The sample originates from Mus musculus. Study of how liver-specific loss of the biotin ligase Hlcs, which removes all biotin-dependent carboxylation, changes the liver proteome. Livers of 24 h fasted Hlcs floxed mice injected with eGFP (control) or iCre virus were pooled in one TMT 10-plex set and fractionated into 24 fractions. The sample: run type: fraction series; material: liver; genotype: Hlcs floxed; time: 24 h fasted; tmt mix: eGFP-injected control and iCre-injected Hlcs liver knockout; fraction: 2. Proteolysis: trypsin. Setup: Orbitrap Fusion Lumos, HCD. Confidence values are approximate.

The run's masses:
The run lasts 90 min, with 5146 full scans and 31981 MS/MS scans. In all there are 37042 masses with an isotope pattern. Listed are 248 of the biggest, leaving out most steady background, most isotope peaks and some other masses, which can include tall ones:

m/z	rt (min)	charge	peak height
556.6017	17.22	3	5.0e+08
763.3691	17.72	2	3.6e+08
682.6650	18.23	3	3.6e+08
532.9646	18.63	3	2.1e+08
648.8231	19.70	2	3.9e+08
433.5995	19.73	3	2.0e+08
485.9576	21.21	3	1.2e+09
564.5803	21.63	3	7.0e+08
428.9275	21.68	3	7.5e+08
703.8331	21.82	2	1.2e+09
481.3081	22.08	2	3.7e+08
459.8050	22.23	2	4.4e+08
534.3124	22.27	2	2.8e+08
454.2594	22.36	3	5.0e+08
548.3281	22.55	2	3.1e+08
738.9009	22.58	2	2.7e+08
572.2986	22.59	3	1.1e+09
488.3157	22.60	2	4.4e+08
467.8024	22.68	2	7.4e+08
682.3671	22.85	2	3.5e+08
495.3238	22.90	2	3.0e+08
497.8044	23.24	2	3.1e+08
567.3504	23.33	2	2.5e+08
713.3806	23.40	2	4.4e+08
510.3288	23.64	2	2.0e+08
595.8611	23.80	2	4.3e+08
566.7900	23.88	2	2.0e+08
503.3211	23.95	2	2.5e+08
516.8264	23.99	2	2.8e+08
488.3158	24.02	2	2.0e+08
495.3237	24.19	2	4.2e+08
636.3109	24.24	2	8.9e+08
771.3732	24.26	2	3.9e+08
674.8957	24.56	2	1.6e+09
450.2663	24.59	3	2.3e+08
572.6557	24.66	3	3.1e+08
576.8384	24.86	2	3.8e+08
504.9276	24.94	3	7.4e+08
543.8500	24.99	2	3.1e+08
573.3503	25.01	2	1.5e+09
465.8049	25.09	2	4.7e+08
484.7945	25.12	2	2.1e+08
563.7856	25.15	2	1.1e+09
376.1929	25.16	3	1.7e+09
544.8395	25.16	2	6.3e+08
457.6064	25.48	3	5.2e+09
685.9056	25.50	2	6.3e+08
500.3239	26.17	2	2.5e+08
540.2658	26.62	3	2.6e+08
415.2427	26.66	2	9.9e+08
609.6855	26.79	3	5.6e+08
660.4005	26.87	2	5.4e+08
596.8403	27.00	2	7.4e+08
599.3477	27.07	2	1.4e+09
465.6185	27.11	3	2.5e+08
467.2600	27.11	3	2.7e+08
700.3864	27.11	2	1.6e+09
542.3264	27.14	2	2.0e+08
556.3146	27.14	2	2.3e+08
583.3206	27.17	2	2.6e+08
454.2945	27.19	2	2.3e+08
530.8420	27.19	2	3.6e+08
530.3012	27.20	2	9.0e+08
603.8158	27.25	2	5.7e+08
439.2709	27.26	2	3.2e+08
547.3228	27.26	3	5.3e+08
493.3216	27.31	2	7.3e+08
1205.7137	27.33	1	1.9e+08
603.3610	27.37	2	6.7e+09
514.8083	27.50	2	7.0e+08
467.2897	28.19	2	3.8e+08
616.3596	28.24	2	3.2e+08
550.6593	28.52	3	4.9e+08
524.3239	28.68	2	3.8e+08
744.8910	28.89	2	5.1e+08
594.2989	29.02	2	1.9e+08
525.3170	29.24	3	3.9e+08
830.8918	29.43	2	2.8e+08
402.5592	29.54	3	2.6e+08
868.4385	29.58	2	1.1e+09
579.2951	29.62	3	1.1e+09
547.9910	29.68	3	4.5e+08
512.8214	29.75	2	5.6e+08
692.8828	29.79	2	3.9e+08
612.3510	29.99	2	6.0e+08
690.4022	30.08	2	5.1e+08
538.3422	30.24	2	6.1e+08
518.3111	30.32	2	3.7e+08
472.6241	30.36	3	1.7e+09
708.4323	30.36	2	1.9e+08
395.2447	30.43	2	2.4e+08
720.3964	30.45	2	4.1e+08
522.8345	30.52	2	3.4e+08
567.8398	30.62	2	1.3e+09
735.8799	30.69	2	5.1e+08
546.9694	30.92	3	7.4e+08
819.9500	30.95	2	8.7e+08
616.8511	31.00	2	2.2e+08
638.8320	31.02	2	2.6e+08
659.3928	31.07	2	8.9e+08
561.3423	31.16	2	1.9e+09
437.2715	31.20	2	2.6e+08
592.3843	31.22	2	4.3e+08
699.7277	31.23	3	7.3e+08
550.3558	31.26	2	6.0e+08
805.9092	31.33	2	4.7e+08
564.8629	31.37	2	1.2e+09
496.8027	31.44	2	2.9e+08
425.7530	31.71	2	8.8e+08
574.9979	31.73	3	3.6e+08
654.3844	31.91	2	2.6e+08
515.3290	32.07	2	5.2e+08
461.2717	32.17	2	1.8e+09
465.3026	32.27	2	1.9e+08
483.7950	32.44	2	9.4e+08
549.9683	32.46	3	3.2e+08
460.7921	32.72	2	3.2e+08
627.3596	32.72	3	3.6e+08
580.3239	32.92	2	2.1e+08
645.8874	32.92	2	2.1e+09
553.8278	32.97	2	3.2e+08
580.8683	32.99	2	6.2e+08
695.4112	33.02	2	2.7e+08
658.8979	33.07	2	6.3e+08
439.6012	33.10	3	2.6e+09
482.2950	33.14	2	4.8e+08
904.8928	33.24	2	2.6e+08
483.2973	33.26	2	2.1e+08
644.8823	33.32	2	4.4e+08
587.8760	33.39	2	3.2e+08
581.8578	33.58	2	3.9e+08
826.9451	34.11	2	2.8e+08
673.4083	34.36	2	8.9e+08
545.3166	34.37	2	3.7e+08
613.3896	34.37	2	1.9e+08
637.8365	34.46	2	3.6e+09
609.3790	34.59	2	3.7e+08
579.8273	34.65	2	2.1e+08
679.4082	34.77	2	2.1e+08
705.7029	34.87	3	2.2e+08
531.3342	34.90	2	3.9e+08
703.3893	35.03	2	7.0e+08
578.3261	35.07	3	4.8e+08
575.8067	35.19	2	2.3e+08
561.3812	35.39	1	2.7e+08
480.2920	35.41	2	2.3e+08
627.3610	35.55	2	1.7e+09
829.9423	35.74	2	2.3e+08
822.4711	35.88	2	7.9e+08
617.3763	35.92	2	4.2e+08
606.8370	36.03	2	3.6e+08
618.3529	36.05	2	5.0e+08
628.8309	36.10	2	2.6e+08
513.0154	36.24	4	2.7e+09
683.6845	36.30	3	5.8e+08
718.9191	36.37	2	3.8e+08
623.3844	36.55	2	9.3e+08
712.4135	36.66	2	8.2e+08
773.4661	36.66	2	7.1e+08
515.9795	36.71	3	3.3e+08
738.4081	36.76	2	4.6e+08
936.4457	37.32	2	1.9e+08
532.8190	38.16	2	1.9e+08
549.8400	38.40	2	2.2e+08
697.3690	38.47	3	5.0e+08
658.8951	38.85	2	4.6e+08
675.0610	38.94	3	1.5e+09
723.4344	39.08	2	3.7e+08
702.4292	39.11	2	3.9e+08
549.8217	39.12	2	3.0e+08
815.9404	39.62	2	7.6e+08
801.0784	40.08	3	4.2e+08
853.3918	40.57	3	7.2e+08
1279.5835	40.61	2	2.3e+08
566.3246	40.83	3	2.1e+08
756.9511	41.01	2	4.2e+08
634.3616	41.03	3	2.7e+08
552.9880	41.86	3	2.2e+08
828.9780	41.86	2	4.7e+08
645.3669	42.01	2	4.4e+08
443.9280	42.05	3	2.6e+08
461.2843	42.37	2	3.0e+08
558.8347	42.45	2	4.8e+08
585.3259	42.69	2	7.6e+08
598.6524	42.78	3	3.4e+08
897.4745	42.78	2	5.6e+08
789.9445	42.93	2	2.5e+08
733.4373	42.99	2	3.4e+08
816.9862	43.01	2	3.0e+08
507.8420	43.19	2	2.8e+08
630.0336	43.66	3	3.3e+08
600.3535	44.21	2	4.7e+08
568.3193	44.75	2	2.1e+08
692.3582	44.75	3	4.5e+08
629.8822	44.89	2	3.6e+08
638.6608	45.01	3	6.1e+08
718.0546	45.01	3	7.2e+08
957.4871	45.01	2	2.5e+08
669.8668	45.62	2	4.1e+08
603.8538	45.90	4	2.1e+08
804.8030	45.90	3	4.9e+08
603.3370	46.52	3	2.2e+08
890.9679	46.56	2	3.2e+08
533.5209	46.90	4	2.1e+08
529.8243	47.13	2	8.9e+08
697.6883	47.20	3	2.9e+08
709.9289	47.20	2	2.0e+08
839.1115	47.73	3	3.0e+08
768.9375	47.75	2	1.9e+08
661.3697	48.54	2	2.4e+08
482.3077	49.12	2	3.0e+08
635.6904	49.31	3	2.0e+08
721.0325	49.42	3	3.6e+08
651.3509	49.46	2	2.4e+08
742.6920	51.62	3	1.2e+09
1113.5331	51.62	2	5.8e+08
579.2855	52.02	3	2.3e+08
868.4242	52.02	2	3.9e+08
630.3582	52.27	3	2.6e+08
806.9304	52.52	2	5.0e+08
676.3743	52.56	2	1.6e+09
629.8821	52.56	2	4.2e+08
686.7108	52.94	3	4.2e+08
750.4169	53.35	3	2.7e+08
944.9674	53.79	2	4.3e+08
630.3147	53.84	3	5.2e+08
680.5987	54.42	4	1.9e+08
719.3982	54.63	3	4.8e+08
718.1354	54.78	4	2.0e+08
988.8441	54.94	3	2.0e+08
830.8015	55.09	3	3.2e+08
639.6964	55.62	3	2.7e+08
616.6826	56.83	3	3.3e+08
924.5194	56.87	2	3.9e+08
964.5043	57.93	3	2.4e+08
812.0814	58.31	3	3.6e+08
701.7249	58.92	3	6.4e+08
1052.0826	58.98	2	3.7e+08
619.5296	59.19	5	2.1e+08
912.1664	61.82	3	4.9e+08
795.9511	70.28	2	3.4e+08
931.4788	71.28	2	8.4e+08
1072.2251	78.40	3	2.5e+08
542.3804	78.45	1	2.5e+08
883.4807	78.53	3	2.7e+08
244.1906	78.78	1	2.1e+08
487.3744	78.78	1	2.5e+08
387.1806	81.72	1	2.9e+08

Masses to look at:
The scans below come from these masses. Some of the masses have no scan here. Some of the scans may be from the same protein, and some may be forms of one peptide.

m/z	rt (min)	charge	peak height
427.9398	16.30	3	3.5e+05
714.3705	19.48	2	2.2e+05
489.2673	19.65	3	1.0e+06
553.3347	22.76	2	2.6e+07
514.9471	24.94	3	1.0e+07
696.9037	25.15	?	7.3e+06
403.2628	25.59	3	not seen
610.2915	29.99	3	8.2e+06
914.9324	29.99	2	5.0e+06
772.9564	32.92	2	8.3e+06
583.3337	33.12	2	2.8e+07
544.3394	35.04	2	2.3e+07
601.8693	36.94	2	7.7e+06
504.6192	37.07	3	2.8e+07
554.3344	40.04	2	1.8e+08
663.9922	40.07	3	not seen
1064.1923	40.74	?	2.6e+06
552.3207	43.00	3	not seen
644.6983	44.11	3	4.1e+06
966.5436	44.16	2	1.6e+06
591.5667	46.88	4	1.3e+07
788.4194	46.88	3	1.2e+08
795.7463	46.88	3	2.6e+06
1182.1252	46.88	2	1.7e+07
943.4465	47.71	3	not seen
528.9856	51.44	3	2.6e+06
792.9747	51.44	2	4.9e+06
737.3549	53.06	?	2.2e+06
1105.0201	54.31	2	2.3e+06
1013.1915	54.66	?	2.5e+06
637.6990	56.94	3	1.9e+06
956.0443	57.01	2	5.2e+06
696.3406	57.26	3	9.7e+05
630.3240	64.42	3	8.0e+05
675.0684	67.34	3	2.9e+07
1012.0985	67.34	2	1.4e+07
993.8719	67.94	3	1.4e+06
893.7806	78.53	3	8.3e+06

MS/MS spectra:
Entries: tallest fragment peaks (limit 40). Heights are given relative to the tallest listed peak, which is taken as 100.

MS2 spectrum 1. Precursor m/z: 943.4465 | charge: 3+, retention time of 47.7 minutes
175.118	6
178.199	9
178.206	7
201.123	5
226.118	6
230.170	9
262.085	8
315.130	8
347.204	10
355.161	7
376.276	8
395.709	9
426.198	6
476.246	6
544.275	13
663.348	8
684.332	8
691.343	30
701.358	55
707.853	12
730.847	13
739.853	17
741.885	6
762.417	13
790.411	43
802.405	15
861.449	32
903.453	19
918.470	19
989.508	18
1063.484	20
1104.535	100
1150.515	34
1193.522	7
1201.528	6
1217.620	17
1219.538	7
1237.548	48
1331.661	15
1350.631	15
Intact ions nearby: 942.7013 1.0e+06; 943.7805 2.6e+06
Peptide: [+229.1629]-PGC[+57.0215]FVAGADINM[+15.9949]LSSC[+57.0215]TTPQEATR
Confidence: 0.99
Protein: Trifunctional enzyme subunit alpha, mitochondrial (Hadha, Q8BMS1)
What each peak is:
1104.535 → b9
701.358 → y6
1237.548 → y11
790.411 → b5
1150.515 → y10
861.449 → b6
691.343 → b4
1063.484 → y9
903.453 → y8
918.470 → b7
989.508 → b8
1217.620 → b10
1331.661 → b11
1350.631 → y12
802.405 → y7
762.417 → a5
544.275 → b3
347.204 → y3
230.170 → intact tag
663.348 → a4
315.130 → internal AGAD
684.332 → y6-NH3
262.085 → internal NM[+15.9949]
355.161 → internal PQE
1219.538 → y11-H2O
476.246 → y4
175.118 → y1
426.198 → internal PQEA
226.118 → internal PQ
201.123 → internal LS

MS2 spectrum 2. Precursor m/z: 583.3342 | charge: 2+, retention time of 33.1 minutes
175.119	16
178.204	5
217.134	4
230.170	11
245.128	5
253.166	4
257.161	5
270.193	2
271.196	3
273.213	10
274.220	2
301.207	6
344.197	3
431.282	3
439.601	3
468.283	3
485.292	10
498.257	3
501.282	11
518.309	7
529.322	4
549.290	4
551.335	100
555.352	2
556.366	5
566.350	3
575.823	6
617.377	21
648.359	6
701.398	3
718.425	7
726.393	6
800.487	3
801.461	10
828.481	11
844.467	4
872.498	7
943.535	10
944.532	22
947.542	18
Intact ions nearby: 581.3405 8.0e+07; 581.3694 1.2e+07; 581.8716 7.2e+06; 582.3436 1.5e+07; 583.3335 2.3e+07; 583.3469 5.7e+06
Peptide: [+229.1629]-AM[+15.9949]TVPFVR
Confidence: 0.99
Protein: Trifunctional enzyme subunit alpha, mitochondrial (Hadha, Q8BMS1)
What each peak is:
551.335 → precursor-CH4SO 2+
617.377 → y5
175.119 → y1
230.170 → intact tag
501.282 → y4-NH3
828.481 → b6-CH4SO
273.213 → a1
485.292 → b3-CH4SO
801.461 → y7-CH4SO
518.309 → y4
718.425 → y6
648.359 → b4
301.207 → b1
257.161 → y2-NH3
549.290 → b3
344.197 → internal VPF
701.398 → y6-NH3

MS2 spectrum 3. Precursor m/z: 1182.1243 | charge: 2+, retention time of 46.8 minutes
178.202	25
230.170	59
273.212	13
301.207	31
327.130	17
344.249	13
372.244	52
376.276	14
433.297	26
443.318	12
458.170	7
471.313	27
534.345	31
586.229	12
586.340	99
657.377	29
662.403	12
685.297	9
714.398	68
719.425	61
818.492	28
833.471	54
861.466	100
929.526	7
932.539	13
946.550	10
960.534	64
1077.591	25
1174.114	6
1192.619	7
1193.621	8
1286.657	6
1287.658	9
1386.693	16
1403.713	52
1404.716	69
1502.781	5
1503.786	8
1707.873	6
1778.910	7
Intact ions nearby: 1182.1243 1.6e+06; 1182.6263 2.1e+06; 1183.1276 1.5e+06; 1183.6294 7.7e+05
Peptide: [+229.1629]-AAVDAGFVPNDMQVGQTGK[+229.1629]
Confidence: 0.99
Protein: Electron transfer flavoprotein subunit alpha, mitochondrial (Etfa, Q99LC5)
What each peak is:
861.466 → b7
586.340 → b4
1404.716 → y11 isotope
714.398 → b6
960.534 → b8
719.425 → y5
230.170 → intact tag
833.471 → a7
1403.713 → y11
372.244 → b2
534.345 → y3
301.207 → b1
657.377 → b5
818.492 → y6
471.313 → b3
433.297 → y2
1077.591 → y8
327.130 → internal PND
1386.693 → y11-NH3
376.276 → y1
344.249 → a2
273.212 → a1
932.539 → a8
586.229 → internal PNDMQ
662.403 → y4
443.318 → a3
946.550 → y7
1287.658 → b11 isotope
685.297 → internal PNDMQV
1193.621 → y9 isotope
1503.786 → y12 isotope
1192.619 → y9
458.170 → internal PNDM
929.526 → y7-NH3
1286.657 → b11
1502.781 → y12

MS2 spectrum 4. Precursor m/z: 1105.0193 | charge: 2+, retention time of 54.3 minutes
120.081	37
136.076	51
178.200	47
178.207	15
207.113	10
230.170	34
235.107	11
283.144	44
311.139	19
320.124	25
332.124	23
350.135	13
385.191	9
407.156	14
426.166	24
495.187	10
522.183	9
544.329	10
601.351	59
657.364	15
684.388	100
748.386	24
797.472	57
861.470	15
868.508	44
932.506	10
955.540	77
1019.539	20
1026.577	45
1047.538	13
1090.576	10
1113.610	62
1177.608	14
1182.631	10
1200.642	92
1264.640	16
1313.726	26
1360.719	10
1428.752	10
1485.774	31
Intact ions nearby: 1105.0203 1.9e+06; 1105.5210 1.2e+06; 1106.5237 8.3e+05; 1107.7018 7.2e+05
Peptide: unassigned

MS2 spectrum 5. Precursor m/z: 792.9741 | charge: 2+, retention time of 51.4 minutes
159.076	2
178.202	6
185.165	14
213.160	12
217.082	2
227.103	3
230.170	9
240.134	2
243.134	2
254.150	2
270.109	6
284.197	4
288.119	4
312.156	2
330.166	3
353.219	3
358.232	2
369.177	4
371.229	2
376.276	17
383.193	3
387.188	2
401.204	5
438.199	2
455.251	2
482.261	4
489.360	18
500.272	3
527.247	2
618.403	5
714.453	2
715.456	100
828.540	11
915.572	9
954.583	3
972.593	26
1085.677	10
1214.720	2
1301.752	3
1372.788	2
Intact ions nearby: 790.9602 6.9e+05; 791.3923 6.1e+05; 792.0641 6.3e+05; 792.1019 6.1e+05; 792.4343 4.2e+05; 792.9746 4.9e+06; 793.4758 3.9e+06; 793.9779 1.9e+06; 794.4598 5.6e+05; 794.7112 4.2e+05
Peptide: VIASELGSLPELK[+229.1629]
Confidence: 0.99
Protein: Leucine--tRNA ligase, cytoplasmic (Lars1, Q8BMJ2)
What each peak is:
715.456 → y4
972.593 → y7
489.360 → y2
376.276 → y1
185.165 → a2
213.160 → b2
828.540 → y5
1085.677 → y8
230.170 → intact tag
915.572 → y6
270.109 → internal ASE-H2O
618.403 → y3
401.204 → internal IASE
284.197 → b3
482.261 → b5-H2O
288.119 → internal ASE
330.166 → internal SEL
353.219 → b4-H2O
500.272 → b5
227.103 → internal PE
954.583 → y7-H2O
1301.752 → y10
217.082 → internal SE
387.188 → internal SELG
1372.788 → y11
1214.720 → y9
159.076 → internal AS
371.229 → b4
312.156 → internal SEL-H2O
243.134 → internal EL

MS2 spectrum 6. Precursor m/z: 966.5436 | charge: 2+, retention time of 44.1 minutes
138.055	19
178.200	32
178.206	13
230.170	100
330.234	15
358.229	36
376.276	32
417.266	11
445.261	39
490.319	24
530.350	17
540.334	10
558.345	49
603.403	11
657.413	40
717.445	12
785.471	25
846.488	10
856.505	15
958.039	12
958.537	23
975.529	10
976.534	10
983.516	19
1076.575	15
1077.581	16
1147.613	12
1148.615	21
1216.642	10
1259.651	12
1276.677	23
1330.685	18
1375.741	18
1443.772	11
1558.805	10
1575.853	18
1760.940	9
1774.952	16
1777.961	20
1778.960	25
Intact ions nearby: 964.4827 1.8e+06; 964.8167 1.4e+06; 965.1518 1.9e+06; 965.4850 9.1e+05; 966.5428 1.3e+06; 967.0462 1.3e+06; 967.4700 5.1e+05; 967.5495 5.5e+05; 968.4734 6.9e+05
Peptide: [+229.1629]-QSLVQATEENLNK[+229.1629]
Confidence: 0.99
Protein: Inter alpha-trypsin inhibitor, heavy chain 4 (Itih4, A6X935)
What each peak is:
230.170 → intact tag
558.345 → b3
657.413 → b4
445.261 → b2
358.229 → b1
376.276 → y1
785.471 → b5
490.319 → y2
958.537 → precursor-NH3 2+ isotope
530.350 → a3
1077.581 → y7 isotope
856.505 → b6
1076.575 → y7
330.234 → a1
1147.613 → y8
717.445 → y4
958.039 → precursor-NH3 2+
603.403 → y3
417.266 → a2
976.534 → y6 isotope
846.488 → y5
540.334 → b3-H2O
975.529 → y6

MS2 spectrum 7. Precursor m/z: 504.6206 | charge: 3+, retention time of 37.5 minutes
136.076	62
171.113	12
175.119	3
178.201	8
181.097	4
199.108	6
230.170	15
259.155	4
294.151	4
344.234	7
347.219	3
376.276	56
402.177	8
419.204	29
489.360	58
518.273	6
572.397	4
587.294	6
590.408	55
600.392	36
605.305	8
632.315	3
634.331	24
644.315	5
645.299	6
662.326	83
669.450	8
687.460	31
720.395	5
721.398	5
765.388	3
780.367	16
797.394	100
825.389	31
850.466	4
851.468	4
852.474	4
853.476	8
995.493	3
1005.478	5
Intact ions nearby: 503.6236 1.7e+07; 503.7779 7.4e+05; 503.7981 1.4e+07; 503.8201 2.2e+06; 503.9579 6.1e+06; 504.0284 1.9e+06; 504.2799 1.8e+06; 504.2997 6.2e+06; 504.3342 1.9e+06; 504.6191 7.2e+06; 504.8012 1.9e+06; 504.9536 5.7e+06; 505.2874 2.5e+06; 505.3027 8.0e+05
Peptide: RFDVSGYPTLK[+229.1629]
Confidence: 0.99
Protein: Protein disulfide-isomerase A4 (Pdia4, P08003)
What each peak is:
797.394 → a7
662.326 → b6
136.076 → imm. Y
489.360 → y2
376.276 → y1
590.408 → y3
825.389 → b7
687.460 → y4
419.204 → b3
634.331 → a6
230.170 → intact tag
171.113 → internal PT-CO
402.177 → b3-NH3
605.305 → b5
669.450 → y4-H2O
344.234 → y4 2+
199.108 → internal PT
518.273 → b4
645.299 → b6-NH3
587.294 → b5-H2O
644.315 → b6-H2O
1005.478 → b9-H2O
181.097 → internal PT-H2O
294.151 → b5-H2O 2+
572.397 → y3-H2O

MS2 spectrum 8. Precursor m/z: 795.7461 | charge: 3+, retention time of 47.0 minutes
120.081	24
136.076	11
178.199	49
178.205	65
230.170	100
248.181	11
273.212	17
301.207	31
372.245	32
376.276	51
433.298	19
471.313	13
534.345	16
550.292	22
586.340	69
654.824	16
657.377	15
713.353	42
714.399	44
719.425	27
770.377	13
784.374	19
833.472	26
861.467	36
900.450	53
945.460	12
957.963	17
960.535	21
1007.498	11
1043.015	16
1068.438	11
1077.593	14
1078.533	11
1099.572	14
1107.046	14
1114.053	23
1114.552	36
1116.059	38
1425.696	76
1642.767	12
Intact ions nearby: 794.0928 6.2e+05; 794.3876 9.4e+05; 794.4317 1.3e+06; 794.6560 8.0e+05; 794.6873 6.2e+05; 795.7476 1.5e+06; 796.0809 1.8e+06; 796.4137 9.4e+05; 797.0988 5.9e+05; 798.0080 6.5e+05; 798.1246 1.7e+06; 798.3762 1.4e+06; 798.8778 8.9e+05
Relative to scan 3, the neutral mass is about 21.98 Da heavier. The peaks in common include that scan's b6, b7, b8, y1, y2, y3, y5 and y8. Moved by the same mass: that scan's y11 to 1425.696.
Peptide: [+229.1629]-AAVDAGFVPNDMQVGQTGK[+229.1629] plus a sodium ion in place of a proton (+21.982 Da), site not determined
Confidence: 0.90
Protein: Electron transfer flavoprotein subunit alpha, mitochondrial (Etfa, Q99LC5)
What each peak is:
230.170 → intact tag
1425.696 → y11
586.340 → b4
900.450 → y15 2+
376.276 → y1
714.399 → b6
713.353 → y11 2+
861.467 → b7
372.245 → b2
301.207 → b1
719.425 → y5
833.472 → a7
120.081 → imm. F
960.535 → b8
433.298 → y2
273.212 → a1
957.963 → y16 2+
534.345 → y3
1043.015 → y18 2+
657.377 → b5
1077.593 → y8
471.313 → b3
1007.498 → y17 2+

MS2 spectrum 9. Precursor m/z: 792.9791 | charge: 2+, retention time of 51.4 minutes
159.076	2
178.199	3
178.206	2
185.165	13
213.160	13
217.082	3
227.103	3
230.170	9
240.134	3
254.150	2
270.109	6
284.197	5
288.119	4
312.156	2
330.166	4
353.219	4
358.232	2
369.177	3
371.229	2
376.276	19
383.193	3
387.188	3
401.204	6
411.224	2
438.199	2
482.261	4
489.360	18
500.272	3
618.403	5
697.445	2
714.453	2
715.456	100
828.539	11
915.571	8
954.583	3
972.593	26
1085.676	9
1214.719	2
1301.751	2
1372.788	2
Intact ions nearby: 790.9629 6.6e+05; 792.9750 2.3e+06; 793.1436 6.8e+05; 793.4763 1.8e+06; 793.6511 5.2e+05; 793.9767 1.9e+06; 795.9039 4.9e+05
The same precursor as scan 5 and at about the same time. Shared peaks include that scan's y4, y5, y6, y7, y8, y9, y10 and y11.
Peptide: VIASELGSLPELK[+229.1629]
Confidence: 0.90
Protein: Leucine--tRNA ligase, cytoplasmic (Lars1, Q8BMJ2)
What each peak is:
715.456 → y4
972.593 → y7
376.276 → y1
489.360 → y2
185.165 → a2
213.160 → b2
828.539 → y5
1085.676 → y8
230.170 → intact tag
915.571 → y6
270.109 → internal ASE-H2O
401.204 → internal IASE
618.403 → y3
284.197 → b3
482.261 → b5-H2O
288.119 → internal ASE
353.219 → b4-H2O
330.166 → internal SEL
500.272 → b5
387.188 → internal SELG
217.082 → internal SE
227.103 → internal PE
954.583 → y7-H2O
1301.751 → y10
159.076 → internal AS
1372.788 → y11
1214.719 → y9
697.445 → y4-H2O
371.229 → b4
312.156 → internal SEL-H2O

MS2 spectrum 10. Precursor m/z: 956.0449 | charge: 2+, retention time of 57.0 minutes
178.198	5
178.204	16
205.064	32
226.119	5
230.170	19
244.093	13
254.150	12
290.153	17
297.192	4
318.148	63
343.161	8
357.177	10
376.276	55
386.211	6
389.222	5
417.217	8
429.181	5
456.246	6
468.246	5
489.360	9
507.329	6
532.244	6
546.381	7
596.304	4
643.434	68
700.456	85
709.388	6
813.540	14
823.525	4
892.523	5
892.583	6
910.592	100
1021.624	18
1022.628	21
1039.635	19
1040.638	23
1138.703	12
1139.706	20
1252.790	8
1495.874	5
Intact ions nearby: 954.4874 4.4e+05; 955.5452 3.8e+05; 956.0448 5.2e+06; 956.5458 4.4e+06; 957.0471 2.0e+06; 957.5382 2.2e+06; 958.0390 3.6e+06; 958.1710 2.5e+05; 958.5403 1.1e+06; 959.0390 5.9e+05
Peptide: M[+15.9949]GLVDQLVEPLGPGIK[+229.1629]
Confidence: 0.99
Protein: Trifunctional enzyme subunit alpha, mitochondrial (Hadha, Q8BMS1)
What each peak is:
910.592 → y7
700.456 → y5
643.434 → y4
318.148 → b3
376.276 → y1
205.064 → b2
1040.638 → y8 isotope
1022.628 → y8-H2O isotope
230.170 → intact tag
1039.635 → y8
1021.624 → y8-H2O
290.153 → a3
813.540 → y6
244.093 → internal DQ
1138.703 → y9
254.150 → b3-CH4SO
357.177 → internal DQL
489.360 → y2
343.161 → internal VDQ
417.217 → b4
546.381 → y3
456.246 → internal LVDQ
532.244 → b5
709.388 → b7-CH4SO
389.222 → a4
468.246 → b5-CH4SO
596.304 → b6-CH4SO

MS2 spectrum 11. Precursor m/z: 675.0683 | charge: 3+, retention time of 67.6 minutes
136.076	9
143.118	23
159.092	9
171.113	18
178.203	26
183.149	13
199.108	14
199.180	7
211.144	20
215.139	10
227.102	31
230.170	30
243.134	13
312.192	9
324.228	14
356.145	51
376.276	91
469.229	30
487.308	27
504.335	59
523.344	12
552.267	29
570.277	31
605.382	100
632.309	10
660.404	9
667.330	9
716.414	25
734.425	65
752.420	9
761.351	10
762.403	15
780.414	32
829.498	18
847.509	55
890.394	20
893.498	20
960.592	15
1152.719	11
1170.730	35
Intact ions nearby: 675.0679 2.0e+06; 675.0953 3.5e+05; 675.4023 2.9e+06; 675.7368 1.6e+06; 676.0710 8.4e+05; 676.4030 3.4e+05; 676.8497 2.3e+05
Peptide: GLLPEELTPLILETQK[+229.1629]
Confidence: 0.99
Protein: Electron transfer flavoprotein subunit alpha, mitochondrial (Etfa, Q99LC5)
What each peak is:
605.382 → y3
376.276 → y1
734.425 → y4
504.335 → y2
847.509 → y5
356.145 → internal PEE
1170.730 → y8
227.102 → internal PE
570.277 → internal PEELT
230.170 → intact tag
469.229 → internal LPEE
487.308 → y2-NH3
716.414 → y4-H2O
143.118 → a2
211.144 → internal LP
829.498 → y5-H2O
171.113 → b2
960.592 → y6
199.108 → internal TP
324.228 → internal LLP
243.134 → internal EL
183.149 → internal LP-CO
1152.719 → y8-H2O
215.139 → internal LT
312.192 → internal LTP
752.420 → b7
667.330 → internal PEELTP

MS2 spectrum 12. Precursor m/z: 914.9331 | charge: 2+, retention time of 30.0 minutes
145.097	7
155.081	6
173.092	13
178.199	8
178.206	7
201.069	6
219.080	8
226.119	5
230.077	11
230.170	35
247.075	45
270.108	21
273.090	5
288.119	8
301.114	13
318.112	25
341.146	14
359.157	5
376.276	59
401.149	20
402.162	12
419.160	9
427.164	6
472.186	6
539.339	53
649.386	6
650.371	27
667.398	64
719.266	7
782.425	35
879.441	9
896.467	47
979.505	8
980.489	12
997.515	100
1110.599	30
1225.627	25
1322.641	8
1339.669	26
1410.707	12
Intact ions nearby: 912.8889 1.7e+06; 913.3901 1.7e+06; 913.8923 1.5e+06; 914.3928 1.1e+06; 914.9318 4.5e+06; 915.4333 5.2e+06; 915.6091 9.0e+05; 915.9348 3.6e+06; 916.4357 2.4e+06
Peptide: MDATANDITNDQYK[+229.1629]
Confidence: 0.99
Protein: Protein disulfide-isomerase A4 (Pdia4, P08003)
What each peak is:
997.515 → y6
667.398 → y3
376.276 → y1
539.339 → y2
896.467 → y5
247.075 → b2
782.425 → y4
230.170 → intact tag
1110.599 → y7
650.371 → y3-NH3
1339.669 → y9
318.112 → b3
1225.627 → y8
270.108 → internal DAT-H2O
401.149 → b4-H2O
173.092 → internal AT
301.114 → internal AND
402.162 → internal TAND
980.489 → y6-NH3
1410.707 → y10
230.077 → internal ND
419.160 → b4
879.441 → y5-NH3
288.119 → internal DAT
219.080 → a2
1322.641 → y9-NH3
979.505 → y6-H2O
145.097 → internal AT-CO
719.266 → b7
472.186 → b5-H2O
155.081 → internal AT-H2O
649.386 → y3-H2O
359.157 → internal DATA

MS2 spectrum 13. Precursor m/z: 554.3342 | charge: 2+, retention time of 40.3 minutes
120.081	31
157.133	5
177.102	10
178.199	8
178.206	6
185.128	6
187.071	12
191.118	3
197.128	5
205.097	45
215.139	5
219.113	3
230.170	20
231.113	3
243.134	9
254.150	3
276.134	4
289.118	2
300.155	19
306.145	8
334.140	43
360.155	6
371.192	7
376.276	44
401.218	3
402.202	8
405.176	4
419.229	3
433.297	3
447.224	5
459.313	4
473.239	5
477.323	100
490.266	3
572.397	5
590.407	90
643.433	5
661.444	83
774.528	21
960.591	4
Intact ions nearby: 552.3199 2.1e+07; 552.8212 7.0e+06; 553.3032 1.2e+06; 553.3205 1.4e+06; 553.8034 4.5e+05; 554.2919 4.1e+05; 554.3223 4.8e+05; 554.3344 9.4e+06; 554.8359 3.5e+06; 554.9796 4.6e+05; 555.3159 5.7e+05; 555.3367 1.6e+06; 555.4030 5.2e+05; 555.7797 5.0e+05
Peptide: FGELALTK[+229.1629]
Confidence: 0.99
Protein: Trifunctional enzyme subunit alpha, mitochondrial (Hadha, Q8BMS1)
What each peak is:
477.323 → y2
590.407 → y3
661.444 → y4
205.097 → b2
376.276 → y1
334.140 → b3
120.081 → imm. F
774.528 → y5
230.170 → intact tag
300.155 → internal GEL
187.071 → internal GE
177.102 → a2
243.134 → internal EL
306.145 → a3
371.192 → internal GELA
185.128 → internal LA
215.139 → internal LT
572.397 → y3-H2O
447.224 → b4
643.433 → y4-H2O
157.133 → internal LA-CO
197.128 → internal LT-H2O
960.591 → y7
459.313 → y2-H2O
419.229 → a4

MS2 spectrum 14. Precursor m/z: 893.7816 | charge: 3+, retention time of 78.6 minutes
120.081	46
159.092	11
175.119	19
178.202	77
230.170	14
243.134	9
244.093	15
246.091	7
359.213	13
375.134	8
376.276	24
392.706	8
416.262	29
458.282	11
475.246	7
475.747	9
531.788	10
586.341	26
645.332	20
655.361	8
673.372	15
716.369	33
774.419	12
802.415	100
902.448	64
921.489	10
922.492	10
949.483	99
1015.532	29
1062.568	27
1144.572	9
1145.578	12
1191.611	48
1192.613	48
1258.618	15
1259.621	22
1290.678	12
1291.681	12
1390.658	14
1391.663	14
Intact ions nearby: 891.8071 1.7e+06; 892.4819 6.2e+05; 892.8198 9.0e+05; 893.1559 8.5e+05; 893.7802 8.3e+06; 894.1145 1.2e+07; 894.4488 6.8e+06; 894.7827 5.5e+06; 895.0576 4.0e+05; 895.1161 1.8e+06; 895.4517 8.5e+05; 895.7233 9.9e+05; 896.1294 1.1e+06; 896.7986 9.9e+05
Peptide: [+229.1629]-EVQSEFIEVMNEIWANDQIR
Confidence: 0.99
Protein: Trifunctional enzyme subunit alpha, mitochondrial (Hadha, Q8BMS1)
What each peak is:
802.415 → b5
949.483 → b6
902.448 → y7
1192.613 → b8 isotope
1191.611 → b8
120.081 → imm. F
716.369 → y6
416.262 → y3
1015.532 → y8
1062.568 → b7
586.341 → b3
1259.621 → y10 isotope
645.332 → y5
175.119 → y1
244.093 → internal NE
673.372 → b4
1258.618 → y10
230.170 → intact tag
359.213 → b1
774.419 → a5
1291.681 → b9 isotope
1290.678 → b9
1145.578 → y9 isotope
159.092 → imm. W
458.282 → b2
922.492 → a6 isotope
921.489 → a6
243.134 → internal IE
1144.572 → y9
375.134 → internal MNE
655.361 → b4-H2O
246.091 → internal MN

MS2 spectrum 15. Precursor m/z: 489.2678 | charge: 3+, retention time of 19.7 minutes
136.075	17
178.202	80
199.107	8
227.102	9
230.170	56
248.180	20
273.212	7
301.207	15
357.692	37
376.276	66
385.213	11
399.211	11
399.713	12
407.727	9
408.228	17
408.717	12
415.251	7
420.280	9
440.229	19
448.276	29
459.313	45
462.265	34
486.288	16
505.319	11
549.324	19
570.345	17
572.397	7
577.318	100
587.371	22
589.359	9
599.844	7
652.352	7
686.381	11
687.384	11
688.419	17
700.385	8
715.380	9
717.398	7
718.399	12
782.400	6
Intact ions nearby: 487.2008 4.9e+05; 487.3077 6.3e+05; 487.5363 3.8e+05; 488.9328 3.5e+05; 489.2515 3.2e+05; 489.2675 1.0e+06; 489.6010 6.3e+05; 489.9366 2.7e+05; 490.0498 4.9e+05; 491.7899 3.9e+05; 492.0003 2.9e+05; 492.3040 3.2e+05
Peptide: [+229.1629]-AFTHQSARYR
Confidence: 0.65
Protein: Zinc finger protein 763 (Zfp763, Q8BIC7), if the peptide is right
What each peak is:
230.170 → intact tag
448.276 → b2
549.324 → b3
136.075 → imm. Y
301.207 → b1
399.211 → b5-NH3 2+
686.381 → b4
407.727 → b5 2+
420.280 → a2
652.352 → y5
273.212 → a1

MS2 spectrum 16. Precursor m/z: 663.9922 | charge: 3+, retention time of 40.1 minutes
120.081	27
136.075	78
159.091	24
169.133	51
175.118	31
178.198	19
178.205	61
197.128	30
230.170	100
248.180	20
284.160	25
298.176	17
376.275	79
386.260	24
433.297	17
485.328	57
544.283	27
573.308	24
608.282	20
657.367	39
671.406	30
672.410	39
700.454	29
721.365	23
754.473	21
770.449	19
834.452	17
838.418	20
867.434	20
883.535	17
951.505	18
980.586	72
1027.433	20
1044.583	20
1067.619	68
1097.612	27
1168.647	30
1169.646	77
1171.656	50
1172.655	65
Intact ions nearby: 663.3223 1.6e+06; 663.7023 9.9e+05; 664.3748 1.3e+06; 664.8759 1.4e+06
Peptide: [+229.1629]-GVVWYQGESNADYNR selected as M+3
Confidence: 0.45
Protein: Sialate O-acetylesterase (Siae, P70665), if the peptide is right
What each peak is:
230.170 → intact tag
136.075 → imm. Y
485.328 → b3
672.410 → b4 isotope
175.118 → y1
671.406 → b4
159.091 → imm. W
386.260 → b2

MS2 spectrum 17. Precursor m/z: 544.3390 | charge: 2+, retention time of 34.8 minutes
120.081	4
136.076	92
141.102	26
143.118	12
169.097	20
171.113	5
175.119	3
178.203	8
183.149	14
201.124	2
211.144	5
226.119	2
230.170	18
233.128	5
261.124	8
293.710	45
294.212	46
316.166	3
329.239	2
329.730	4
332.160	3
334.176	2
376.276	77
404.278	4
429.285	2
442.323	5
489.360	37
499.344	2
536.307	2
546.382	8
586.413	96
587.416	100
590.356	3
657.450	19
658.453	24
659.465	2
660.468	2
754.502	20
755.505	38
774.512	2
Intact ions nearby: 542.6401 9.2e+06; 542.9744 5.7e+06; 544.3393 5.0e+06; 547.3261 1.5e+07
Peptide: GLYPAPLK[+229.1629]
Confidence: 0.99
Protein: Trifunctional enzyme subunit alpha, mitochondrial (Hadha, Q8BMS1)
What each peak is:
586.413 → y3
136.076 → imm. Y
376.276 → y1
489.360 → y2
141.102 → internal PA-CO
169.097 → internal PA
754.502 → y5
657.450 → y4
230.170 → intact tag
183.149 → internal PL-CO
143.118 → a2
261.124 → internal YP
211.144 → internal PL
171.113 → b2
233.128 → internal YP-CO
316.166 → b3-H2O
332.160 → internal YPA
334.176 → b3

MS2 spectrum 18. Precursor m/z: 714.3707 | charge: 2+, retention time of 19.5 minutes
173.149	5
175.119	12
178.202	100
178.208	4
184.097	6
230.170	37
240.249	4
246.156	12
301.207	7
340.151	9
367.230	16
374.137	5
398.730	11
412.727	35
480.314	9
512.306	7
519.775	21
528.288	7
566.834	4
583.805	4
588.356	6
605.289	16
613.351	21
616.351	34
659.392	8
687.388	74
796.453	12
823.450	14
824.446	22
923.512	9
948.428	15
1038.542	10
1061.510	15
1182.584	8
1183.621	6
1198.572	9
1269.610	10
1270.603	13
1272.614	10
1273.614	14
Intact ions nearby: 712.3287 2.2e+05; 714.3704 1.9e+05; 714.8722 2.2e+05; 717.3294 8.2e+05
Peptide: [+229.1629]-HIVEDTEEAR
Confidence: 0.99
Protein: Methionine synthase (Mtr, A6H5Y3)
What each peak is:
230.170 → intact tag
605.289 → y5
367.230 → b1
1061.510 → y9
948.428 → y8
823.450 → b5
175.119 → y1
246.156 → y2
480.314 → b2
1182.584 → b8

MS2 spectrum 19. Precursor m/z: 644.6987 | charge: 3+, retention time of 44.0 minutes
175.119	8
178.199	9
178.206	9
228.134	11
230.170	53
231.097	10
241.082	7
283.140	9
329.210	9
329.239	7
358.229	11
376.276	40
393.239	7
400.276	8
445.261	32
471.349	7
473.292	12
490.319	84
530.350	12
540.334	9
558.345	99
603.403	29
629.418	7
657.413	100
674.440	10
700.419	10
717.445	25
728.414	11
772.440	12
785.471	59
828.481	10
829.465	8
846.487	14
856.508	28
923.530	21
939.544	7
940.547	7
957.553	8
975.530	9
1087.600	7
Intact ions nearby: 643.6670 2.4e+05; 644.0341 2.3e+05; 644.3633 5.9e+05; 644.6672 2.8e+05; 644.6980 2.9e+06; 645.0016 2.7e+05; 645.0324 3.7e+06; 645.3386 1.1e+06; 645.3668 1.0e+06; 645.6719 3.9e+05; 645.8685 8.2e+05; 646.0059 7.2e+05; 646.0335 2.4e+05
The same neutral mass as scan 6, in a different charge state and at about the same time. The peaks in common include scan 6's b5, b6, y1, y2, y3, y4, y5 and y6.
Peptide: [+229.1629]-QSLVQATEENLNK[+229.1629]
Confidence: 0.99
Protein: Inter alpha-trypsin inhibitor, heavy chain 4 (Itih4, A6X935)
What each peak is:
657.413 → b4
558.345 → b3
490.319 → y2
785.471 → b5
230.170 → intact tag
376.276 → y1
445.261 → b2
603.403 → y3
856.508 → b6
717.445 → y4
846.487 → y5
530.350 → a3
473.292 → y2-NH3
228.134 → internal VQ
358.229 → b1
231.097 → internal TE
828.481 → y5-H2O
700.419 → y4-NH3
540.334 → b3-H2O
975.530 → y6
829.465 → y5-NH3
957.553 → b7
940.547 → b7-H2O isotope
939.544 → b7-H2O
629.418 → a4

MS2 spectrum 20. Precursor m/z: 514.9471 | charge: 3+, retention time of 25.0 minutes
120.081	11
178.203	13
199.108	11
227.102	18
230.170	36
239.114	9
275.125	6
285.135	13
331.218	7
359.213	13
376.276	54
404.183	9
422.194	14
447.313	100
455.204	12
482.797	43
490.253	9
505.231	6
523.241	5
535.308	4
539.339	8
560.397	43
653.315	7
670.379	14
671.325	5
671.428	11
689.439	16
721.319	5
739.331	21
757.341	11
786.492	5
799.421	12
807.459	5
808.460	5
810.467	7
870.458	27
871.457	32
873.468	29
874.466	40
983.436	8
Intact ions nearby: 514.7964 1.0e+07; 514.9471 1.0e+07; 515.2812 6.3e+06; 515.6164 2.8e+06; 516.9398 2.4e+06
Peptide: FHHTFSPEIAK[+229.1629]
Confidence: 0.99
Protein: Protein disulfide-isomerase A4 (Pdia4, P08003)
What each peak is:
447.313 → y2
376.276 → y1
560.397 → y3
230.170 → intact tag
739.331 → b6-H2O
227.102 → internal PE
689.439 → y4
422.194 → b3
285.135 → b2
671.428 → y4-H2O
199.108 → internal PE-CO
757.341 → b6
120.081 → imm. F
404.183 → b3-H2O
239.114 → internal HT
983.436 → b8
505.231 → b4-H2O
275.125 → internal HH
523.241 → b4
786.492 → y5

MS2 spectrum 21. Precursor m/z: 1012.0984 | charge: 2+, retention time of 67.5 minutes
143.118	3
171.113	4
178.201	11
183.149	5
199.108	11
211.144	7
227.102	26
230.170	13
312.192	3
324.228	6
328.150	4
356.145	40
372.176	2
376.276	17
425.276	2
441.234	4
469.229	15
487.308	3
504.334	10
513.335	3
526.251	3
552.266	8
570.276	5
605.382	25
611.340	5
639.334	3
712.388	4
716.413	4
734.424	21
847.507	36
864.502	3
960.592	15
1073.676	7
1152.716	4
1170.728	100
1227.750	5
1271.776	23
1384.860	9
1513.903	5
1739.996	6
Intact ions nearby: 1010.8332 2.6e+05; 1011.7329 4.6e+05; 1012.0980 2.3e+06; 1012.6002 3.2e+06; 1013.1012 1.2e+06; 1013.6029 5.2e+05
Same neutral mass as scan 11, at another charge and at about the same time. The peaks in common include scan 11's b2, y1, y2, y3, y4, y5, y6 and y8.
Peptide: GLLPEELTPLILETQK[+229.1629]
Confidence: 0.99
Protein: Electron transfer flavoprotein subunit alpha, mitochondrial (Etfa, Q99LC5)
What each peak is:
1170.728 → y8
356.145 → internal PEE
847.507 → y5
227.102 → internal PE
605.382 → y3
1271.776 → y9
734.424 → y4
376.276 → y1
960.592 → y6
469.229 → internal LPEE
230.170 → intact tag
199.108 → internal TP
504.334 → y2
1384.860 → y10
211.144 → internal LP
1073.676 → y7
1739.996 → y13
324.228 → internal LLP
570.276 → internal PEELT
611.340 → a6
183.149 → internal LP-CO
1513.903 → y11
1152.716 → y8-H2O
441.234 → internal ELTP
716.413 → y4-H2O
171.113 → b2
143.118 → a2
639.334 → b6
487.308 → y2-NH3
312.192 → internal LTP
425.276 → internal LTPL
372.176 → internal EEL

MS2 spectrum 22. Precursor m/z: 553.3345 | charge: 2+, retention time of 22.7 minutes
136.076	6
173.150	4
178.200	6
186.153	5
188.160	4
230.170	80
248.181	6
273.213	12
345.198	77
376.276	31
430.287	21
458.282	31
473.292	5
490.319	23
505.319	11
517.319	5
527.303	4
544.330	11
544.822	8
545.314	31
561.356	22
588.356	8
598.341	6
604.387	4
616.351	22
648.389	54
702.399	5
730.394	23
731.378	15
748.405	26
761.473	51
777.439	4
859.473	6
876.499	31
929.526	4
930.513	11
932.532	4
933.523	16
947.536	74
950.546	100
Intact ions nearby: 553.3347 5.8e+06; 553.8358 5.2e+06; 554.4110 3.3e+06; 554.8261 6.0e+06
Peptide: [+229.1629]-VESGGAK[+229.1629]
Confidence: 0.90
Protein: Protein CASC3 (Casc3, Q8K3W3)
What each peak is:
230.170 → intact tag
648.389 → y5
376.276 → y1
545.314 → b3
458.282 → b2
730.394 → b6
561.356 → y4
430.287 → a2
544.330 → precursor-H2O 2+
544.822 → precursor-NH3 2+
702.399 → a6
517.319 → a3
777.439 → y6
527.303 → b3-H2O

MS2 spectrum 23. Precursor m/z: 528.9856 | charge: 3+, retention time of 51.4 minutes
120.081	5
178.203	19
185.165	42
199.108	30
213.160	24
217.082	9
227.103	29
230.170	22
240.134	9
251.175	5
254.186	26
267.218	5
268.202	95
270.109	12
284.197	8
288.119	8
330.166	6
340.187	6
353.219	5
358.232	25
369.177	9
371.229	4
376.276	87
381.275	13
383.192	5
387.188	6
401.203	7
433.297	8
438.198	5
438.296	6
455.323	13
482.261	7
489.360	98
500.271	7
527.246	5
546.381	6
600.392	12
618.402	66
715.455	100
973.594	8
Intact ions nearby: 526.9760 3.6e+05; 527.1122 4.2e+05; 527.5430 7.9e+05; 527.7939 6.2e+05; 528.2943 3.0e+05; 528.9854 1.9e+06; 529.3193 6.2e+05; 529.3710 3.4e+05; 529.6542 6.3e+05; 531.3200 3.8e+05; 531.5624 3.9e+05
Same neutral mass as scan 5, in a different charge state and at about the same time. Recurring here: scan 5's b2, b3, b4, b5, y1, y2, y3 and y4.
Peptide: VIASELGSLPELK[+229.1629]
Confidence: 0.99
Protein: Leucine--tRNA ligase, cytoplasmic (Lars1, Q8BMJ2)
What each peak is:
715.455 → y4
489.360 → y2
376.276 → y1
618.402 → y3
185.165 → a2
199.108 → internal PE-CO
227.103 → internal PE
358.232 → y4 2+
213.160 → b2
230.170 → intact tag
600.392 → y3-H2O
270.109 → internal ASE-H2O
217.082 → internal SE
288.119 → internal ASE
284.197 → b3
401.203 → internal IASE
482.261 → b5-H2O
500.271 → b5
387.188 → internal SELG
330.166 → internal SEL
340.187 → internal LPE
353.219 → b4-H2O
371.229 → b4

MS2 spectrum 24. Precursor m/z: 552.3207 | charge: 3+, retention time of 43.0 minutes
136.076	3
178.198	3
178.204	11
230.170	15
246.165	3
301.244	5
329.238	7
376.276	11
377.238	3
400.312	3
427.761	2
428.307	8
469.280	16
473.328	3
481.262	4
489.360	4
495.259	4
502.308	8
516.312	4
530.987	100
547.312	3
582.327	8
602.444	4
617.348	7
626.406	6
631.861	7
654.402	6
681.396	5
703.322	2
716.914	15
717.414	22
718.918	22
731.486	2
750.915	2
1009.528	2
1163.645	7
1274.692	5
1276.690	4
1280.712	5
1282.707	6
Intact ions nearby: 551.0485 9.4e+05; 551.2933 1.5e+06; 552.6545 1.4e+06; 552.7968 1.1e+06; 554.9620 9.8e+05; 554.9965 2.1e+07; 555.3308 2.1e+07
Peptide: [+229.1629]-VVPEM[+15.9949]TEILK[+229.1629] and a sodium ion in place of a proton (+21.982 Da), position not fixed by the fragments
Confidence: 0.40
Protein: Electron transfer flavoprotein subunit alpha, mitochondrial (Etfa, Q99LC5), if the peptide is right
What each peak is:
530.987 → precursor-CH4SO 3+
230.170 → intact tag
376.276 → y1
428.307 → b2
329.238 → b1
1163.645 → y8-CH4SO
626.406 → a4
654.402 → b4
301.244 → a1
489.360 → y2
602.444 → y3
377.238 → y4 2+
400.312 → a2
427.761 → y5 2+

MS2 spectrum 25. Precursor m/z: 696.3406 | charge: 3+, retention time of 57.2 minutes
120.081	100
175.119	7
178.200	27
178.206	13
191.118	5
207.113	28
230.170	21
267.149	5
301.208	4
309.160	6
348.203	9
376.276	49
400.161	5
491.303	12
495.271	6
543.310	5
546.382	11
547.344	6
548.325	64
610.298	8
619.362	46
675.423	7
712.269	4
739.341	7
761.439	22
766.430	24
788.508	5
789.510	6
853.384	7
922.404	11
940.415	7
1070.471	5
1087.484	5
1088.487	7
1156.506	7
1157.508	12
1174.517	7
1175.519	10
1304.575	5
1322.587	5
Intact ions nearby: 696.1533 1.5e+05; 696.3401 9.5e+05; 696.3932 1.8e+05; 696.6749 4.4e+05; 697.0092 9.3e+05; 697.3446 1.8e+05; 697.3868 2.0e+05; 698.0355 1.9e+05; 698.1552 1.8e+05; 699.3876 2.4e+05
Peptide: SFPLHFDENSFFAGDK[+229.1629]
Confidence: 0.90
Protein: ERO1-like protein alpha (Ero1a, Q8R180)
What each peak is:
120.081 → imm. F
548.325 → y3
376.276 → y1
619.362 → y4
207.113 → a2
766.430 → y5
230.170 → intact tag
491.303 → y2
1175.519 → b10 isotope
348.203 → internal PLH
610.298 → internal PLHFD
1174.517 → b10
1156.506 → b10-H2O
739.341 → internal PLHFDE
1088.487 → b9 isotope
495.271 → internal FPLH
1087.484 → b9
400.161 → internal HFD

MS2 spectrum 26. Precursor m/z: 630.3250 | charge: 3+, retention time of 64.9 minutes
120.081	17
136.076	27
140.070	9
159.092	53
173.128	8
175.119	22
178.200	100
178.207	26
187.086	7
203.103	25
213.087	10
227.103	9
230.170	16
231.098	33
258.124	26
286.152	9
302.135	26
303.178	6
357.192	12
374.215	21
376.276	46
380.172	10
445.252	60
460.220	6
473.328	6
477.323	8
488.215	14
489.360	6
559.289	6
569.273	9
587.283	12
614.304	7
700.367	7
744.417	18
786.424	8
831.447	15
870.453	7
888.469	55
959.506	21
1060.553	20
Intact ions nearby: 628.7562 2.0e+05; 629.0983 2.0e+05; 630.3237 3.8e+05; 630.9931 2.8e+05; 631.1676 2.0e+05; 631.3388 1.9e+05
Peptide: TEAWVLETAGSLWAAQR
Confidence: 0.99
Protein: Secernin-2 (Scrn2, Q8VCA8)
What each peak is:
445.252 → y4
888.469 → y8
159.092 → imm. W
231.098 → b2
258.124 → internal AW
302.135 → b3
203.103 → a2
175.119 → y1
959.506 → y9
374.215 → y3
1060.553 → y10
744.417 → y6
831.447 → y7
488.215 → b4
357.192 → y3-NH3
587.283 → b5
213.087 → b2-H2O
286.152 → y2-NH3
569.273 → b5-H2O
614.304 → y5-NH3
700.367 → b6
870.453 → y8-H2O
303.178 → y2
460.220 → a4
559.289 → a5

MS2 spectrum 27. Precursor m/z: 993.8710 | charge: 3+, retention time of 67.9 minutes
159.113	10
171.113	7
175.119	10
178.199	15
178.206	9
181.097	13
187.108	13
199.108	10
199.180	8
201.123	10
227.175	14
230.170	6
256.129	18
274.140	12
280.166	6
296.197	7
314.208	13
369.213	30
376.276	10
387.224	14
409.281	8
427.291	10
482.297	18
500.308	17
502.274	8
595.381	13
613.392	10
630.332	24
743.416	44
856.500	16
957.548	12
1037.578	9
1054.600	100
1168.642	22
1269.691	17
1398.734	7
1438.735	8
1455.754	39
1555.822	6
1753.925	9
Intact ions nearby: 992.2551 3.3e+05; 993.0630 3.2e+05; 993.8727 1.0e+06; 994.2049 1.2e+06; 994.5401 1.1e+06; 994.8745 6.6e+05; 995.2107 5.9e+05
Peptide: SVSLIILLTDGDPTVGETNPTIIQNNVR
Confidence: 0.99
Protein: Inter alpha-trypsin inhibitor, heavy chain 4 (Itih4, A6X935)
What each peak is:
1054.600 → y9
743.416 → y6
1455.754 → y13
369.213 → b4-H2O
630.332 → y5
1168.642 → y10
256.129 → b3-H2O
482.297 → b5-H2O
500.308 → b5
1269.691 → y11
856.500 → y7
227.175 → internal LI
387.224 → b4
314.208 → internal SLI
187.108 → b2
595.381 → b6-H2O
181.097 → internal PT-H2O
957.548 → y8
274.140 → b3
159.113 → a2
199.108 → internal PT
175.119 → y1
613.392 → b6
427.291 → internal SLII
201.123 → internal SL
1037.578 → y9-NH3
1438.735 → y13-NH3
199.180 → internal LI-CO
502.274 → y4
296.197 → internal SLI-H2O
1398.734 → y12
171.113 → internal PT-CO

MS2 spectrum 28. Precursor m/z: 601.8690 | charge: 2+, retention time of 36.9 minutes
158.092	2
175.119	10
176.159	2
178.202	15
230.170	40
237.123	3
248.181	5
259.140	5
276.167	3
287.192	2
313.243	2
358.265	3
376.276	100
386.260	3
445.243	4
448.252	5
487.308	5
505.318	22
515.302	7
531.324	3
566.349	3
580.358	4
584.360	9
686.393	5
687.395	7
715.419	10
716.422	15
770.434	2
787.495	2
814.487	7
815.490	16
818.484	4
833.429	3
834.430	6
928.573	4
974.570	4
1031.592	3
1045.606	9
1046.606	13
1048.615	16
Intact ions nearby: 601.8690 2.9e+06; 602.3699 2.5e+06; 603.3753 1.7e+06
Peptide: [+229.1629]-GVTDIVITR
Confidence: 0.99
Protein: 2-oxoglutarate and iron-dependent oxygenase domain-containing protein 3 (Ogfod3, Q9D136)
What each peak is:
230.170 → intact tag
715.419 → b5
175.119 → y1
814.487 → b6
487.308 → b3
259.140 → y2-NH3
386.260 → b2
358.265 → a2
276.167 → y2
158.092 → y1-NH3
287.192 → b1

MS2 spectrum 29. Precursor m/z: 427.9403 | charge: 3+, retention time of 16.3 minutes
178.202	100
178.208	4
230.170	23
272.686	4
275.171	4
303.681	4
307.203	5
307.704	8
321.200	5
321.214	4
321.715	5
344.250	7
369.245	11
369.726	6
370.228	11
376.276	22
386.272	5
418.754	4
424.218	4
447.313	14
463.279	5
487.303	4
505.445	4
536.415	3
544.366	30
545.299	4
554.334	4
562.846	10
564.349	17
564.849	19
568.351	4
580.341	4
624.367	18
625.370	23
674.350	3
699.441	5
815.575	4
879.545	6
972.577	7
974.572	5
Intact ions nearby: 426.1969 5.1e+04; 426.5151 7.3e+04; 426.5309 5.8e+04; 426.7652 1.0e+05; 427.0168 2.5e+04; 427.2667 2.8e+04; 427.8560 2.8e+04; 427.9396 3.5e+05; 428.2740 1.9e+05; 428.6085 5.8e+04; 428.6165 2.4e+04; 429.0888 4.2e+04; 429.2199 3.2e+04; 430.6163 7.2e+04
Peptide: [+229.1629]-RPTGPPAK[+229.1629]
Confidence: 0.99
Protein: Allograft inflammatory factor 1 (Aif1, O70200)
What each peak is:
544.366 → y3
230.170 → intact tag
376.276 → y1
624.367 → b4-NH3
447.313 → y2
369.726 → b5 2+
321.200 → b4 2+
386.272 → b1
272.686 → y3 2+
321.214 → y4 2+

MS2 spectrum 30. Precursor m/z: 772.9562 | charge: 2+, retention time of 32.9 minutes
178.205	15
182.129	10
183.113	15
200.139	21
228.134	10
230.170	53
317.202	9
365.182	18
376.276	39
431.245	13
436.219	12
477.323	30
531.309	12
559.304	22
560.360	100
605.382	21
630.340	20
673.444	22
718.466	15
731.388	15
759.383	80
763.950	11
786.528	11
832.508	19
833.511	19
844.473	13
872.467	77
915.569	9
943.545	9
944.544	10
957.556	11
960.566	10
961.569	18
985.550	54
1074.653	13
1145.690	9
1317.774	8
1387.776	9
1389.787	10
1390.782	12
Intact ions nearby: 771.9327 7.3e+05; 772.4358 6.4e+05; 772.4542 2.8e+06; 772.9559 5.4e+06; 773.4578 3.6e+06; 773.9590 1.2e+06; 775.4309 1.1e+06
Peptide: [+229.1629]-SNQAELLPSK[+229.1629]
Confidence: 0.99
Protein: Inter alpha-trypsin inhibitor, heavy chain 4 (Itih4, A6X935)
What each peak is:
560.360 → y3
759.383 → b5
872.467 → b6
985.550 → b7
230.170 → intact tag
376.276 → y1
559.304 → b3
673.444 → y4
630.340 → b4
731.388 → a5
431.245 → b2
844.473 → a6
531.309 → a3
786.528 → y5
763.950 → precursor-H2O 2+
957.556 → a7
915.569 → y6
317.202 → b1

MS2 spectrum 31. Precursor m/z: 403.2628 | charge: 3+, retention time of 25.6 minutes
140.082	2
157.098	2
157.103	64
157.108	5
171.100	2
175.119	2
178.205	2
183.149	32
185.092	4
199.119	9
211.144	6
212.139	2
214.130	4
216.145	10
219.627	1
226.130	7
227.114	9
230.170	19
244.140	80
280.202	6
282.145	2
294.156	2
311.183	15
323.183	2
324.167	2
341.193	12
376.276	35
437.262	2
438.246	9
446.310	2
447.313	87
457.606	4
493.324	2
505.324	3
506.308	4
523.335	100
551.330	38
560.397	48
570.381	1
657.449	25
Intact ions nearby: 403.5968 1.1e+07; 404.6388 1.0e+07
Peptide: RSPPIPLAK[+229.1629]
Confidence: 0.99
Protein: Protein disulfide-isomerase A4 (Pdia4, P08003)
What each peak is:
523.335 → a5
447.313 → y2
244.140 → b2
560.397 → y3
551.330 → b5
376.276 → y1
183.149 → internal PI-CO
657.449 → y4
230.170 → intact tag
341.193 → b3
216.145 → a2
227.114 → b2-NH3
438.246 → b4
226.130 → b2-H2O
211.144 → internal PI
185.092 → internal SP
324.167 → b3-NH3
323.183 → b3-H2O
157.098 → internal SP-CO
282.145 → internal SPP
171.100 → b3 2+
219.627 → b4 2+

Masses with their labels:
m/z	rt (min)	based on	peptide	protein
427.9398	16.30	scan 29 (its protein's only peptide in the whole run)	[+229.1629]-RPTGPPAK[+229.1629]	Aif1 (rests on one peptide)
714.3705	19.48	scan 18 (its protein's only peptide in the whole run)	[+229.1629]-HIVEDTEEAR	Mtr (rests on one peptide)
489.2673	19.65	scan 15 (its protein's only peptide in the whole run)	[+229.1629]-AFTHQSARYR (uncertain)	Zfp763, if the peptide is right (rests on one peptide)
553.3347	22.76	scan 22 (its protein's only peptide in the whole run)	[+229.1629]-VESGGAK[+229.1629]	Casc3 (rests on one peptide)
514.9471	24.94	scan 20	FHHTFSPEIAK[+229.1629]	Pdia4
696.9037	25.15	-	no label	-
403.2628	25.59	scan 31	RSPPIPLAK[+229.1629]	Pdia4
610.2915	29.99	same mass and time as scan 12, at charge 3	MDATANDITNDQYK[+229.1629]	Pdia4
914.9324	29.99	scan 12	MDATANDITNDQYK[+229.1629]	Pdia4
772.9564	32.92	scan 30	[+229.1629]-SNQAELLPSK[+229.1629]	Itih4
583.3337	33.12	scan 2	[+229.1629]-AM[+15.9949]TVPFVR	Hadha
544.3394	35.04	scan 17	GLYPAPLK[+229.1629]	Hadha
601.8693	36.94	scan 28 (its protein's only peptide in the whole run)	[+229.1629]-GVTDIVITR	Ogfod3 (rests on one peptide)
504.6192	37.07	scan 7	RFDVSGYPTLK[+229.1629]	Pdia4
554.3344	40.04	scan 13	FGELALTK[+229.1629]	Hadha
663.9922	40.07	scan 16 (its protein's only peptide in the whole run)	[+229.1629]-GVVWYQGESNADYNR selected as M+3 (only a guess)	Siae, if the peptide is right (rests on one peptide)
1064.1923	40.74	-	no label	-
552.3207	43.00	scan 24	[+229.1629]-VVPEM[+15.9949]TEILK[+229.1629] plus a sodium ion in place of a proton (+21.982 Da), site not determined (only a guess)	Etfa, if the peptide is right
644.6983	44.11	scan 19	[+229.1629]-QSLVQATEENLNK[+229.1629]	Itih4
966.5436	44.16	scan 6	[+229.1629]-QSLVQATEENLNK[+229.1629]	Itih4
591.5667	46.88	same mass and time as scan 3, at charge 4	[+229.1629]-AAVDAGFVPNDMQVGQTGK[+229.1629]	Etfa
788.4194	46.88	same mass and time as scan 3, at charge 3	[+229.1629]-AAVDAGFVPNDMQVGQTGK[+229.1629]	Etfa
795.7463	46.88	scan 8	[+229.1629]-AAVDAGFVPNDMQVGQTGK[+229.1629] with a sodium ion in place of a proton (+21.982 Da); the site is not settled	Etfa
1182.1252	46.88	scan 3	[+229.1629]-AAVDAGFVPNDMQVGQTGK[+229.1629]	Etfa
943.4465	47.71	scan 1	[+229.1629]-PGC[+57.0215]FVAGADINM[+15.9949]LSSC[+57.0215]TTPQEATR	Hadha
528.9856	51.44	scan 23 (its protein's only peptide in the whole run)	VIASELGSLPELK[+229.1629]	Lars1 (rests on one peptide)
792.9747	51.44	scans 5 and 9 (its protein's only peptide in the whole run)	VIASELGSLPELK[+229.1629]	Lars1 (rests on one peptide)
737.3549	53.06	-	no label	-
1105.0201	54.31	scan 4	no label	-
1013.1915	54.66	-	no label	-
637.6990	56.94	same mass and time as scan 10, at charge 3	M[+15.9949]GLVDQLVEPLGPGIK[+229.1629]	Hadha
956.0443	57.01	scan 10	M[+15.9949]GLVDQLVEPLGPGIK[+229.1629]	Hadha
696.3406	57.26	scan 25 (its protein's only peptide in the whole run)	SFPLHFDENSFFAGDK[+229.1629]	Ero1a (rests on one peptide)
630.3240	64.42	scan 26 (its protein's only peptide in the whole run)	TEAWVLETAGSLWAAQR	Scrn2 (rests on one peptide)
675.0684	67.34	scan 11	GLLPEELTPLILETQK[+229.1629]	Etfa
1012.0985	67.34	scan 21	GLLPEELTPLILETQK[+229.1629]	Etfa
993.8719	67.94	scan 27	SVSLIILLTDGDPTVGETNPTIIQNNVR	Itih4
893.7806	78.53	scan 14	[+229.1629]-EVQSEFIEVMNEIWANDQIR	Hadha

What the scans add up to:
- Scans 1, 2, 10, 13, 14 and 17: 6 peptides of Trifunctional enzyme subunit alpha, mitochondrial (Hadha, Q8BMS1). These scans cover residues 67-86, 95-118, 215-230, 272-279, 296-303 and 327-334 of its 763 residues.
- Scans 3, 8, 11 and 21: 2 peptides of Electron transfer flavoprotein subunit alpha, mitochondrial (Etfa, Q99LC5). These scans cover residues 86-101 and 250-268 of its 333 residues. Scan 24 may belong here too.
- Scans 6, 19, 27 and 30: 3 peptides of Inter alpha-trypsin inhibitor, heavy chain 4 (Itih4, A6X935). These scans cover residues 324-336 and 366-403 of its 942 residues.
- Scans 7, 12, 20 and 31: 4 peptides of Protein disulfide-isomerase A4 (Pdia4, P08003). These scans cover residues 219-227, 239-249, 329-339 and 576-589 of its 638 residues.